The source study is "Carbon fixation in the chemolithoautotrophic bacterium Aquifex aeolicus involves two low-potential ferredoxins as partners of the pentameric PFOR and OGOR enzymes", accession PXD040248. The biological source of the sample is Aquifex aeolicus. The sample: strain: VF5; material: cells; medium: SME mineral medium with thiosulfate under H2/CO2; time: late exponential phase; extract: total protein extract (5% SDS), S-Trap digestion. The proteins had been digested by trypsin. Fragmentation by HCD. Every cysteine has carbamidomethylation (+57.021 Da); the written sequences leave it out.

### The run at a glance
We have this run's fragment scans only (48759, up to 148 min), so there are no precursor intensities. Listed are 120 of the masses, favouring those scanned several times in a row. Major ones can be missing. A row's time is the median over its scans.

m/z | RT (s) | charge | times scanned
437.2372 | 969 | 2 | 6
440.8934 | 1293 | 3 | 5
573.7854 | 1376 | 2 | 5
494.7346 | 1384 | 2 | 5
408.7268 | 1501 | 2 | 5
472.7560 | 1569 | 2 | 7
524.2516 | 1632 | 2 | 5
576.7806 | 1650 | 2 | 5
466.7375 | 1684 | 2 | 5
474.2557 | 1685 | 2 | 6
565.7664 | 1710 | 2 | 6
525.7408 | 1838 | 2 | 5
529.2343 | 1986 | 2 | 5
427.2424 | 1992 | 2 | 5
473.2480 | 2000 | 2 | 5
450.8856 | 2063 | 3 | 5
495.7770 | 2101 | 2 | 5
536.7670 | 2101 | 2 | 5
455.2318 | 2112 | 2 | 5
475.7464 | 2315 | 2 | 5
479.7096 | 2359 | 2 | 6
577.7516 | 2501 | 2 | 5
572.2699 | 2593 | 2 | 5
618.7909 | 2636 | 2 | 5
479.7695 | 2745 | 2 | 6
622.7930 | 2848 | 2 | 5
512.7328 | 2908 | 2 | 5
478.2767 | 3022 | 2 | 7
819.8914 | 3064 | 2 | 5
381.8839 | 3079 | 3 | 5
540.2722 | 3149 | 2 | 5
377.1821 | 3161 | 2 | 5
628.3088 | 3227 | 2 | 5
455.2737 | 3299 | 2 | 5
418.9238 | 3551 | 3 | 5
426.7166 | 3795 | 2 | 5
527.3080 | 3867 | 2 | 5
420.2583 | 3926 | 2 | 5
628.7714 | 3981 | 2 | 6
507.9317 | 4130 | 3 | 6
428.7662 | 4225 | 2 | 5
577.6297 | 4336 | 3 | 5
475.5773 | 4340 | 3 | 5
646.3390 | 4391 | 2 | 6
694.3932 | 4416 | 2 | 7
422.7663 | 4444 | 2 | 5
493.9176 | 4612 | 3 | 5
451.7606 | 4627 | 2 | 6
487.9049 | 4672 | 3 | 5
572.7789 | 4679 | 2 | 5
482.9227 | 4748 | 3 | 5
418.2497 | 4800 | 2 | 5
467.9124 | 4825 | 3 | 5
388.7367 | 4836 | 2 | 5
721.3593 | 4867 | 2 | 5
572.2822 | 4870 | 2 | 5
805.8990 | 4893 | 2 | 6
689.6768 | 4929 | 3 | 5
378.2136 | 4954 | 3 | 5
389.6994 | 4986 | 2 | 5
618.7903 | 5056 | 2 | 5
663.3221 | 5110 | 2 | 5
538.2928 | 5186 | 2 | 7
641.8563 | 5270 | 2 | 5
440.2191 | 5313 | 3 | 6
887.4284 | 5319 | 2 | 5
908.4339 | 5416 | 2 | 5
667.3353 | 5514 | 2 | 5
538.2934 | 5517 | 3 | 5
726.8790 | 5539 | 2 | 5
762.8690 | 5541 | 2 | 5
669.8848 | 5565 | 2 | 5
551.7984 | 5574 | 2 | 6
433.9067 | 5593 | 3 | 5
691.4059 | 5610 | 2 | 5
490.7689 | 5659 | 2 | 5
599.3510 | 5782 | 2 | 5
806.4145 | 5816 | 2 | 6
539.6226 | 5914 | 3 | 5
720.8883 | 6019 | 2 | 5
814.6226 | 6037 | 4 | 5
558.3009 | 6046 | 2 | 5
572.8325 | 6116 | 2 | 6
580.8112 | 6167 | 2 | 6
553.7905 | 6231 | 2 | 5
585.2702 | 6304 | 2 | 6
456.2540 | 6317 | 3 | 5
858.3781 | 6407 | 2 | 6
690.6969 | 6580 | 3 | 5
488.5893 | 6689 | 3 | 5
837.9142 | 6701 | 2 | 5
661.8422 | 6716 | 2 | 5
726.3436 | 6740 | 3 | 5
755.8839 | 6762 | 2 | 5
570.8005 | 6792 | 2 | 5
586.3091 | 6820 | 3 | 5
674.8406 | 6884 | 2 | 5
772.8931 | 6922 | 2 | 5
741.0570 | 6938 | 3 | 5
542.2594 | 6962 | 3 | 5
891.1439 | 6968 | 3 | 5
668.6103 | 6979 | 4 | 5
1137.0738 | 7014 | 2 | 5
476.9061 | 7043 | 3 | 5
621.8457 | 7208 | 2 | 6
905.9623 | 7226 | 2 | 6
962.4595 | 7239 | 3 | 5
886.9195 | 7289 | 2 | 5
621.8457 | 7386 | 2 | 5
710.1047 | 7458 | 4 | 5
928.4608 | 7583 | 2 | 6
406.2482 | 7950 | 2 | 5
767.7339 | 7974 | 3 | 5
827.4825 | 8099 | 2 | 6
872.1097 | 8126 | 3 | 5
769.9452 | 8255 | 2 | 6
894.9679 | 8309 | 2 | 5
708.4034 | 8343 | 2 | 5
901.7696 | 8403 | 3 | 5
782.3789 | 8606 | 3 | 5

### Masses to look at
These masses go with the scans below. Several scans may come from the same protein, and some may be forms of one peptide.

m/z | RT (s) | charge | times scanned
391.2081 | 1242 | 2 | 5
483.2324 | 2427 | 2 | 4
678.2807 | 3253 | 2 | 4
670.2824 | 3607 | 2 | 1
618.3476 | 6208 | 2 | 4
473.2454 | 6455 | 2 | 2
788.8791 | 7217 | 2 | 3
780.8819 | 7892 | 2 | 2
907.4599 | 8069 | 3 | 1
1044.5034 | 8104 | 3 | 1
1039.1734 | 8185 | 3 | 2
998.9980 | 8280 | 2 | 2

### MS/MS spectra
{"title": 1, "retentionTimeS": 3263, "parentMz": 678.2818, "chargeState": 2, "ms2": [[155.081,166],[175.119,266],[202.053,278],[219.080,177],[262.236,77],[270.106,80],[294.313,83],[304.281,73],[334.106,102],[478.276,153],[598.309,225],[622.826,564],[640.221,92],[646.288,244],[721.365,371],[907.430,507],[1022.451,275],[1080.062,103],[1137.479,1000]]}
Fragment annotation: y1 175.119; y4 478.276; y6 721.365; y8 907.430; y9 1022.451; y10 1137.479; b2 219.080; b3 334.106; b2-CH4SO 155.081; b3-CH4SO 270.106
Proposed peptides:
1. AM[Oxidation]DDGENEGFVR	99%
Source protein: Dihydrolipoyl dehydrogenase (lpdA, O66945)

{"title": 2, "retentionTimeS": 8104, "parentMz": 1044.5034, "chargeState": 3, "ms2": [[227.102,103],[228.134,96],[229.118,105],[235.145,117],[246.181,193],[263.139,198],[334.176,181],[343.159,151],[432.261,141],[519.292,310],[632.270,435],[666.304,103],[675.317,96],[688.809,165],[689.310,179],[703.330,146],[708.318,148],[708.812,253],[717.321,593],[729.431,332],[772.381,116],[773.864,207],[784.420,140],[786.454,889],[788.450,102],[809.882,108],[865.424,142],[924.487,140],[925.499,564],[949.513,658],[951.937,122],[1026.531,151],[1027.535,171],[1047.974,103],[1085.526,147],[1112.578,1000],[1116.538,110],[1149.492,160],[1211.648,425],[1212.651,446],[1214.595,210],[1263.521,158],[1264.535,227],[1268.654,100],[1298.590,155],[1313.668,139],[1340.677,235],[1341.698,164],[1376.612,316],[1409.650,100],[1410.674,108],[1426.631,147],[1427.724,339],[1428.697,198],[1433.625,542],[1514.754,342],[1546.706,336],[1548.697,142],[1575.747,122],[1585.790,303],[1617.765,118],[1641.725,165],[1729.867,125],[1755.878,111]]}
Fragment annotation: y2 246.181; y3 432.261; y4 519.292; y6 729.431; y7 786.454; y8 949.513; y9 1112.578; y10 1211.648; y11 1340.677; y12 1427.724; y13 1514.754; y14 1585.790; y16 1755.878; b10 1149.492; b11 1263.521; b11++ 632.270; b12 1376.612; b12++ 688.809; b13 1433.625; b13++ 717.321; b14 1546.706; b14++ 773.864; b15 1617.765; b13-H2O++ 708.318; b13-NH3++ 708.812; b18-H2O++ 951.937; b24-NH3++ 1298.590; int NI 228.134; int EV 229.118; int VY-CO 235.145; int VY 263.139; b12++ isotope 689.310; y10 isotope 1212.651; b11 isotope 1264.535
Proposed peptides:
1. TM[Oxidation]YSHPSLSENIGIASSEVYYGPISWVK	98%
Source protein: Dihydrolipoyl dehydrogenase (lpdA, O66945)

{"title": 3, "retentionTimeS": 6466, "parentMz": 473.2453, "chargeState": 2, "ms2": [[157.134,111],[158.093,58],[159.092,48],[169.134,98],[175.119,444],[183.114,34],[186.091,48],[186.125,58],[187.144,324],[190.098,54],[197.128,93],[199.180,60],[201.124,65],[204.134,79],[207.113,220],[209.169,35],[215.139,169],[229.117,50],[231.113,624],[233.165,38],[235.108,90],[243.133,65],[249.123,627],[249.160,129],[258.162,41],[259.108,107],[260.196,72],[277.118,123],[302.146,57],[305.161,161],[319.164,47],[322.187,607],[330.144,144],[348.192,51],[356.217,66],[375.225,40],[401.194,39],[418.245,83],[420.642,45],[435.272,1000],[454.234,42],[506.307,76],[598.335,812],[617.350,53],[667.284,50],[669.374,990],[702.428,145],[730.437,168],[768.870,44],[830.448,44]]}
Fragment annotation: y1 175.119; y2 322.187; y3 435.272; y4 598.335; y5 669.374; b2 277.118; y1-NH3 158.093; y2-NH3 305.161; y3-NH3 418.245; b2-H2O 259.108; b3-H2O 330.144; a2 249.123; int AY-CO 207.113; int AY 235.108; int AYI 348.192
Proposed peptides:
1. EFAYIFR	99%
Source protein: Dihydrolipoyl dehydrogenase (lpdA, O66945)

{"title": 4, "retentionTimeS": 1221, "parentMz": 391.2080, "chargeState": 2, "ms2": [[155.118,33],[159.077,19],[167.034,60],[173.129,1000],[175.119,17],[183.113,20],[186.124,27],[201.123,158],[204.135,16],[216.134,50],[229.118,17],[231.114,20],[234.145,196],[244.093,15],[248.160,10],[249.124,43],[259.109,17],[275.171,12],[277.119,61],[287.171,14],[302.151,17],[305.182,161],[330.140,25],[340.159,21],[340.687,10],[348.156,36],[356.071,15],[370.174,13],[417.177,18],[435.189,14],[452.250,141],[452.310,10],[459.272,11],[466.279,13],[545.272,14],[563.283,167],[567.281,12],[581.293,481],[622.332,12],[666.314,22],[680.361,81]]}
Fragment annotation: y2 234.145; y3 305.182; y4 452.250; y5 581.293; y6 680.361; y6++ 340.687; b2 201.123; y2-H2O 216.134; y3-H2O 287.171; y5-H2O 563.283; b2-H2O 183.113; a2 173.129; int AS 159.077; int VE 229.118; int EF-CO 249.124; int EF-H2O 259.109; int EF 277.119; int EFA 348.156; int EFAS 435.189
Proposed peptides:
1. TVEFASK	99%
Source protein: Dihydrolipoyl dehydrogenase (lpdA, O66945)

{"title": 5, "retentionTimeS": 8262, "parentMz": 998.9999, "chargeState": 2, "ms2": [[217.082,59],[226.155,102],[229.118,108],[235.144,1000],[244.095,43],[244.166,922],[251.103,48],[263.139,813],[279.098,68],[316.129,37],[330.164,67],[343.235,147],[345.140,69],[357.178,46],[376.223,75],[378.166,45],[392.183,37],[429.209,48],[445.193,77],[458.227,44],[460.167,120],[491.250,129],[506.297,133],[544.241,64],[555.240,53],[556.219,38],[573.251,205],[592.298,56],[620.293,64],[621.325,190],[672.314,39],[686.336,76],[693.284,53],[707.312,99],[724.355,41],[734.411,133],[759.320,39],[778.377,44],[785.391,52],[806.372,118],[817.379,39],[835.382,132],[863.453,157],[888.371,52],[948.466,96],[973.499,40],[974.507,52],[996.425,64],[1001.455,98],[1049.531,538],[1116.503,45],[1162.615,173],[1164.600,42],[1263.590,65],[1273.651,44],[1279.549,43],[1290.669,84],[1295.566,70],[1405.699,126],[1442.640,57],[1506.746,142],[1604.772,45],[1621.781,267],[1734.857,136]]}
Fragment annotation: y2 244.166; y3 343.235; y4 506.297; y5 621.325; y6 734.411; y7 863.453; y8 1049.531; y9 1162.615; y10 1290.669; y11 1405.699; y12 1506.746; y13 1621.781; y14 1734.857; b2 263.139; b3 376.223; b4 491.250; b5 592.298; b7 835.382; b8 948.466; b10 1263.590; y2-H2O 226.155; y10-NH3 1273.651; b7-H2O 817.379; a2 235.144; int DT 217.082; int ID 229.118; int DQ 244.095; int DY-CO 251.103; int DY 279.098; int WE 316.129; int IDT 330.164; int TDQ 345.140; int DQI 357.178; int DYV 378.166; int IDY 392.183; int IDTD 445.193; int TDQI 458.227; int DTDQ 460.167; int WEID 544.241
Proposed peptides:
1. YVIDTDQIWEIDYVPK	99%
Source protein: Dihydrolipoyl dehydrogenase (lpdA, O66945)

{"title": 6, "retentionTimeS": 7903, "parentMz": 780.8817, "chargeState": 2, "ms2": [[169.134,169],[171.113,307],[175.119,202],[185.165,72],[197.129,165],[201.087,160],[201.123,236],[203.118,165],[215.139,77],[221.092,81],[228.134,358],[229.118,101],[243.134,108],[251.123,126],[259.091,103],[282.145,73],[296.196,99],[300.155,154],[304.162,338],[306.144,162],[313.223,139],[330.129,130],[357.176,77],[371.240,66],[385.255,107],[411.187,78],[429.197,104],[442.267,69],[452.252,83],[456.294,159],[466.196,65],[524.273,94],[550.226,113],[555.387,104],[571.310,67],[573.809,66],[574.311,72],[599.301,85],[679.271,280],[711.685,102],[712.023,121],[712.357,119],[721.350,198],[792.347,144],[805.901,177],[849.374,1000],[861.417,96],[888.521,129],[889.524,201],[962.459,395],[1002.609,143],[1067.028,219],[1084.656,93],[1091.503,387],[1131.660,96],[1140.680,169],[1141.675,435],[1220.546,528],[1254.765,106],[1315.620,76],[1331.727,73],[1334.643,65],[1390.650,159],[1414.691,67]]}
Fragment annotation: y1 175.119; y2 304.162; y4 550.226; y5 679.271; y6 792.347; y7 849.374; y8 962.459; y9 1091.503; y10 1220.546; y12 1390.650; b2 171.113; b3 228.134; b6 599.301; y11-H2O 1315.620; b5-H2O 452.252; a6 571.310; int LE-CO 215.139; int LE 243.134; int EE 259.091; int GLE-H2O 282.145; int GLE 300.155; int GLEE 429.197
Proposed peptides:
1. GIGLEELGIEMDER	99%
Source protein: Dihydrolipoyl dehydrogenase (lpdA, O66945)

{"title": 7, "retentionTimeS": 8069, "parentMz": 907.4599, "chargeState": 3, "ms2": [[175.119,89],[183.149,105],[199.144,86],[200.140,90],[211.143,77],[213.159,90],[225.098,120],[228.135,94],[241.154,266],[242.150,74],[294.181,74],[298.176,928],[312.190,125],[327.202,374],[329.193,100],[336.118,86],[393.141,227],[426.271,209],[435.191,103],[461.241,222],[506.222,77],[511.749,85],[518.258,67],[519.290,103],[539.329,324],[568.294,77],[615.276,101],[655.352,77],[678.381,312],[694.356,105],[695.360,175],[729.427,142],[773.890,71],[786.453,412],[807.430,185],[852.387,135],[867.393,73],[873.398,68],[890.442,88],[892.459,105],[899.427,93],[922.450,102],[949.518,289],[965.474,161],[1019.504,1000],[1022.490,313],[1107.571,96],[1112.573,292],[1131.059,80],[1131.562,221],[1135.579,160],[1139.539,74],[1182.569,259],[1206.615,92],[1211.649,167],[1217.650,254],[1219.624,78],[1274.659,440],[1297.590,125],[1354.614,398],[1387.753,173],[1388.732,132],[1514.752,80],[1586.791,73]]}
Against scan 2, this peptide measures about 411.13 Da lighter. Shared peaks include scan 2's y4, y6, y7, y8, y9, y10 and y13. Shifted by that mass, divided by the ion's charge: that scan's b11 to 852.387 (b8 here), b12 to 965.474 (b9 here), b13 to 1022.490 (b10 here), b13++ to 511.749 (b10++ here), b14 to 1135.579 (b11 here).
Fragment annotation: y4 519.290; y6 729.427; y7 786.453; y8 949.518; y9 1112.573; y10 1211.649; y13 1514.752; b2 225.098; b8 852.387; b9 965.474; b10 1022.490; b10++ 511.749; b11 1135.579; b11++ 568.294; b12 1206.615; int GIA 242.150; int PSL 298.176
Proposed peptides:
1. SHPSLSENIGIASSEVYYGPISWVK	99%
Source protein: Dihydrolipoyl dehydrogenase (lpdA, O66945)

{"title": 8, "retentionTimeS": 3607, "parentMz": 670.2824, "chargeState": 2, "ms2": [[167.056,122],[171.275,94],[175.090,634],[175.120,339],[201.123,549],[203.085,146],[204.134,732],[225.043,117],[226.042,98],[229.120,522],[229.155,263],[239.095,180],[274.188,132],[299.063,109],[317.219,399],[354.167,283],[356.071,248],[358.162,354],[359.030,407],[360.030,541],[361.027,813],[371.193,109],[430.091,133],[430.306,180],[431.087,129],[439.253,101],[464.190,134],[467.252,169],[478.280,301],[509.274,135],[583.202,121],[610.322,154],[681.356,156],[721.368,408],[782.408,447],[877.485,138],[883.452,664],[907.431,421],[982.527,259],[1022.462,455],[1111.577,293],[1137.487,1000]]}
Compared with scan 1, this peptide measures about 16.00 Da lighter. Shared peaks include that scan's y1, y4, y6, y8, y9 and y10. Moved by the same mass: that scan's b2 to 203.085.
Fragment annotation: y1 175.120; y2 274.188; y4 478.280; y6 721.368; y8 907.431; y9 1022.462; y10 1137.487; b2 203.085; a2 175.090
Proposed peptides:
1. AMDDGENEGFVR	99%
Source protein: Dihydrolipoyl dehydrogenase (lpdA, O66945)
Likely co-fragmented peptide: VEEVTTATTGGFK (2+, m/z 670.34): b2 229.120; b3 358.162; y5 509.274; y6 610.322; y7 681.356; y8 782.408; y9 883.452; y10 982.527

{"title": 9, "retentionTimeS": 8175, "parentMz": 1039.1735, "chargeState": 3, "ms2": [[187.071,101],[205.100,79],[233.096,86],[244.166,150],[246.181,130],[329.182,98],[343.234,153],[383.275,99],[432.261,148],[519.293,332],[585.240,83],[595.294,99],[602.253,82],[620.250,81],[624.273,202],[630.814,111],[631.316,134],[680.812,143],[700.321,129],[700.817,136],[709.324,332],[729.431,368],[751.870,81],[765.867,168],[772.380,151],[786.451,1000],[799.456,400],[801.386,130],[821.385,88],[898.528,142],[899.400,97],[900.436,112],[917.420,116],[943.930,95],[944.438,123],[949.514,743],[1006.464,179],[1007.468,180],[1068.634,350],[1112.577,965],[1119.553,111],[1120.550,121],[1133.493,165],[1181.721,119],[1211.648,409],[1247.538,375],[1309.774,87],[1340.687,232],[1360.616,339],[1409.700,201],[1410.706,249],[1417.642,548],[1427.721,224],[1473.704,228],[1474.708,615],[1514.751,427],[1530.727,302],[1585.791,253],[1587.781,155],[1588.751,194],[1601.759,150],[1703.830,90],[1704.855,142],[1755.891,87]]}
Compared with scan 2, this peptide measures about 15.99 Da lighter. The peaks in common include that scan's y8, y9, y10, y11, y12, y13, y14 and y16. Shifted by that mass, divided by the ion's charge: scan 2's b10 to 1133.493, b11 to 1247.538, b11++ to 624.273, b12 to 1360.616, b12++ to 680.812.
Fragment annotation: y2 246.181; y3 432.261; y4 519.293; y6 729.431; y7 786.451; y8 949.514; y9 1112.577; y10 1211.648; y11 1340.687; y12 1427.721; y13 1514.751; y14 1585.791; y16 1755.891; b2 233.096; b5 620.250; b8 917.420; b10 1133.493; b11 1247.538; b11++ 624.273; b12 1360.616; b12++ 680.812; b13 1417.642; b13++ 709.324; b14 1530.727; b14++ 765.867; b15 1601.759; b15++ 801.386; y12-H2O 1409.700; y12-NH3 1410.706; b8-H2O 899.400; b13-H2O++ 700.321; b13-NH3++ 700.817; b18-H2O++ 943.930; a2 205.100; int GIAS 329.182; b18-H2O++ isotope 944.438
Proposed peptides:
1. TMYSHPSLSENIGIASSEVYYGPISWVK	99%
Source protein: Dihydrolipoyl dehydrogenase (lpdA, O66945)

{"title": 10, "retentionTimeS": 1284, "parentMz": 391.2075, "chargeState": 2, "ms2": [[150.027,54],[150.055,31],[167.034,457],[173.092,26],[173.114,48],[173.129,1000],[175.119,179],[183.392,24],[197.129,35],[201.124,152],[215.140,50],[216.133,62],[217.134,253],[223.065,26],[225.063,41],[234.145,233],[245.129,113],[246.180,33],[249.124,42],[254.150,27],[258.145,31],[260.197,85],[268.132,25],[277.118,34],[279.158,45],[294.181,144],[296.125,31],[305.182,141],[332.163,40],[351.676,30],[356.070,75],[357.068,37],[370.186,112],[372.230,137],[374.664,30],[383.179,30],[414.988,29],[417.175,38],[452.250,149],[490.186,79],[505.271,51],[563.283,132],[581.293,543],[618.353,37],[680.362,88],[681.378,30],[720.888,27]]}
Same precursor as scan 4. Recurring here: scan 4's b2, y2, y3, y4, y5 and y6.
Fragment annotation: y2 234.145; y3 305.182; y4 452.250; y5 581.293; y6 680.362; b2 201.124; y2-H2O 216.133; y5-H2O 563.283; a2 173.129; int EF-CO 249.124; int EF 277.118
Proposed peptides:
1. TVEFASK	99%
Source protein: Dihydrolipoyl dehydrogenase (lpdA, O66945)

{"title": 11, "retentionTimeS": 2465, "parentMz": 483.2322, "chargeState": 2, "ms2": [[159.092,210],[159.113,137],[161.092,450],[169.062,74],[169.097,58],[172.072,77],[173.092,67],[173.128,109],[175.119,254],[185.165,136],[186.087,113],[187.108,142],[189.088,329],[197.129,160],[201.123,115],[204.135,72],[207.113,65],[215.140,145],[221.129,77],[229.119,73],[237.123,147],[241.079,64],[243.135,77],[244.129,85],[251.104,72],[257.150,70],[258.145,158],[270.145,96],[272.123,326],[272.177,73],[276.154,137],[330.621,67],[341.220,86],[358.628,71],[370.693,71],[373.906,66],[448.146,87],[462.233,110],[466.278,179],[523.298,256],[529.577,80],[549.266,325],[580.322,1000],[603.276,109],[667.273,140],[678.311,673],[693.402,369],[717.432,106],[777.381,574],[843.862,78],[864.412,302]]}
Fragment annotation: y2 276.154; y3 462.233; y4 549.266; y5 678.311; y6 777.381; y7 864.412; b2 189.088; y2-H2O 258.145; b3-H2O 270.145; a2 161.092; immonium W 159.092
Proposed peptides:
1. TSVESWEK	99%
Source protein: Dihydrolipoyl dehydrogenase (lpdA, O66945)

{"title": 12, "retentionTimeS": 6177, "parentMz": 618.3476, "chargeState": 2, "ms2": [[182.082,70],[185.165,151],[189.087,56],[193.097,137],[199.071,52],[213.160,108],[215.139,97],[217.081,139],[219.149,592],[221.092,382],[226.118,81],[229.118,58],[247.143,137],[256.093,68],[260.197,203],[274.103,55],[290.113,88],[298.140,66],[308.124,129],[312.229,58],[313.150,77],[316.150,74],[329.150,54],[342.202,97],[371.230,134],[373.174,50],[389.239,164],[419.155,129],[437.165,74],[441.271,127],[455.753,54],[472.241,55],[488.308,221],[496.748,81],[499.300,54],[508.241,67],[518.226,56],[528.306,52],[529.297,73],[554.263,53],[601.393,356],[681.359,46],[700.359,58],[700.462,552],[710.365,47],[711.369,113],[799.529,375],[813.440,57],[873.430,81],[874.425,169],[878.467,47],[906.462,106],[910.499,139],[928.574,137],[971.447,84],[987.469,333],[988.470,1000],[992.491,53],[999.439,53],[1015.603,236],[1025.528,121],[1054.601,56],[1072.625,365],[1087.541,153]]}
Fragment annotation: y2 260.197; y3 389.239; y4 488.308; y5 601.393; y6 700.462; y7 799.529; y8 928.574; y9 1015.603; y10 1072.625; b2 221.092; b3 308.124; b4 437.165; y3-H2O 371.230; y9-H2O++ 499.300; y10-NH3++ 528.306; b3-H2O 290.113; b4-H2O 419.155; b5-H2O 518.226; a2 193.097; int VL-CO 185.165; int SE-CO 189.087; int SE-H2O 199.071; int VL 213.160; int SE 217.081; int EV 229.118; int GSE-H2O 256.093; int GSE 274.103; int SEV-H2O 298.140; int VVL 312.229; int SEV 316.150; int LVE 342.202; int GSEV 373.174; int EVVL 441.271
Proposed peptides:
1. YGSEVVLVEIK	99%
Source protein: Dihydrolipoyl dehydrogenase (lpdA, O66945)

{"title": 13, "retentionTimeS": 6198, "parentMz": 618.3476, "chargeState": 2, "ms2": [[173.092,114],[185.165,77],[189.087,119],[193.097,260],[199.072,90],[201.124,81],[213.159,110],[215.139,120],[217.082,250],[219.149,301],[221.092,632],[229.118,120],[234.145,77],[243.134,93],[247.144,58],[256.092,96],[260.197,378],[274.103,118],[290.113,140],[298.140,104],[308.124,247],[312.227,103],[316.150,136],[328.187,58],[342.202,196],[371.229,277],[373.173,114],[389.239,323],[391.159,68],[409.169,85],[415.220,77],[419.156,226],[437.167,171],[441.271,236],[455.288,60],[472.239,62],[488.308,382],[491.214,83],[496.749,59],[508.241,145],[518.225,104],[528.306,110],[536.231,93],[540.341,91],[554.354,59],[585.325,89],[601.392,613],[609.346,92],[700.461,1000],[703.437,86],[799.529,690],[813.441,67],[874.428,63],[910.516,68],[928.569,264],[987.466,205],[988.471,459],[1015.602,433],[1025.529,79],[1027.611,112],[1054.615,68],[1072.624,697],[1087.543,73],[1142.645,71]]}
The same precursor as scan 12 and at about the same time. Recurring here: that scan's y3, y4, y5, y6, y7, y8, y9 and y10.
Fragment annotation: y2 260.197; y3 389.239; y4 488.308; y5 601.392; y6 700.461; y7 799.529; y8 928.569; y9 1015.602; y10 1072.624; b2 221.092; b3 308.124; b4 437.167; b5 536.231; y3-H2O 371.229; y10-H2O 1054.615; y10-NH3++ 528.306; b3-H2O 290.113; b4-H2O 419.156; b5-H2O 518.225; a2 193.097; a4 409.169; a5 508.241; prec-H2O++ 609.346; int VL-CO 185.165; int SE-CO 189.087; int SE-H2O 199.072; int EV-CO 201.124; int VL 213.159; int EI-CO 215.139; int SE 217.082; int EV 229.118; int EI 243.134; int GSE-H2O 256.092; int GSE 274.103; int SEV-H2O 298.140; int VVL 312.227; int SEV 316.150; int EVV 328.187; int LVE 342.202; int GSEV 373.173; int SEVV 415.220; int EVVL 441.271; int LVEI 455.288
Proposed peptides:
1. YGSEVVLVEIK	99%
Source protein: Dihydrolipoyl dehydrogenase (lpdA, O66945)

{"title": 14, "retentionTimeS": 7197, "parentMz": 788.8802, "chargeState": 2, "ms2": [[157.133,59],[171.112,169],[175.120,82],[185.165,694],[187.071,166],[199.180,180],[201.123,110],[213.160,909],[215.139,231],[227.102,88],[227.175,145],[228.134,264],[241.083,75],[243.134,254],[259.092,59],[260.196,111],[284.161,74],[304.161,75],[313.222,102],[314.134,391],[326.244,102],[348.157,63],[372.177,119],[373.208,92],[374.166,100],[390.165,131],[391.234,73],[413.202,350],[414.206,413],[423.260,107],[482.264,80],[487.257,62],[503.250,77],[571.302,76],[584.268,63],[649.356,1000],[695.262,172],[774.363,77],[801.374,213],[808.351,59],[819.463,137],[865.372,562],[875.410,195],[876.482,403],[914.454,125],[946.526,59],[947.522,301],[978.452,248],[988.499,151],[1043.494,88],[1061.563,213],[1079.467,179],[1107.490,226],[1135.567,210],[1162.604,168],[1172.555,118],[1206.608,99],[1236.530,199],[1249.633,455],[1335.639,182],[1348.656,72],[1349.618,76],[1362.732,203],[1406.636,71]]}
Compared with scan 6, this peptide measures about 16.00 Da heavier. Recurring here: that scan's b2, b3, y1 and y2. Shifted by that mass: that scan's y5 to 695.262, y6 to 808.351, y7 to 865.372, y8 to 978.452, y9 to 1107.490.
Fragment annotation: y1 175.120; y2 304.161; y5 695.262; y6 808.351; y7 865.372; y8 978.452; y9 1107.490; y10 1236.530; y11 1349.618; y12 1406.636; b2 171.112; b3 228.134; y7-CH4SO 801.374; y8-CH4SO 914.454; y9-CH4SO 1043.494
Proposed peptides:
1. GIGLEELGIEM[Oxidation]DER	99%
Source protein: Dihydrolipoyl dehydrogenase (lpdA, O66945)
Likely co-fragmented peptide: IEEAFLTYEYATK (2+, m/z 789.39): b2 243.134; b3 372.177; y6 774.363; y7 875.410; y8 988.499; y9 1135.567; y11 1335.639

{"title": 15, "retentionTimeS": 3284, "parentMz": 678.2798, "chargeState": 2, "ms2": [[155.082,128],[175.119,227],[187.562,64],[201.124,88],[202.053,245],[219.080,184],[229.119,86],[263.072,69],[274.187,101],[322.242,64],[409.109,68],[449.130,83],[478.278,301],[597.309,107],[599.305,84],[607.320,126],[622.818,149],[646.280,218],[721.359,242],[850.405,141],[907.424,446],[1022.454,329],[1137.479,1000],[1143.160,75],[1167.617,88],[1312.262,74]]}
Same precursor as scan 1 and at about the same time. The peaks in common include that scan's b2, y1, y4, y6, y8, y9 and y10.
Fragment annotation: y1 175.119; y2 274.187; y4 478.278; y5 607.320; y6 721.359; y7 850.405; y8 907.424; y9 1022.454; y10 1137.479; b2 219.080; b4 449.130; b2-CH4SO 155.082; prec-CH4SO++ 646.280
Proposed peptides:
1. AM[Oxidation]DDGENEGFVR	99%
Source protein: Dihydrolipoyl dehydrogenase (lpdA, O66945)

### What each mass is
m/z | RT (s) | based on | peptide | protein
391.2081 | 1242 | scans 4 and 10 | TVEFASK | lpdA
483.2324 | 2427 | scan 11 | TSVESWEK | lpdA
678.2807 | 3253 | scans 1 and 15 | AM[Oxidation]DDGENEGFVR | lpdA
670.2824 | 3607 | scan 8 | AMDDGENEGFVR | lpdA
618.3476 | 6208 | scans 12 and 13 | YGSEVVLVEIK | lpdA
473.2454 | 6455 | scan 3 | EFAYIFR | lpdA
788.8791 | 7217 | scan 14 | GIGLEELGIEM[Oxidation]DER | lpdA
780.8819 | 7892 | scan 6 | GIGLEELGIEMDER | lpdA
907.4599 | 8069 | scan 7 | SHPSLSENIGIASSEVYYGPISWVK | lpdA
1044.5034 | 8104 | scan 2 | TM[Oxidation]YSHPSLSENIGIASSEVYYGPISWVK | lpdA
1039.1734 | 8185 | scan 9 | TMYSHPSLSENIGIASSEVYYGPISWVK | lpdA
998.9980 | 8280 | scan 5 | YVIDTDQIWEIDYVPK | lpdA

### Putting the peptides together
- Scans 1, 2, 3, 4, 5, 6, 7, 8, 9, 10, 11, 12, 13, 14 and 15: 9 peptides of Dihydrolipoyl dehydrogenase (lpdA, O66945). These scans cover residues 156-171, 184-190, 192-202, 234-241, 273-286, 382-393 and 429-463 of its 465 residues.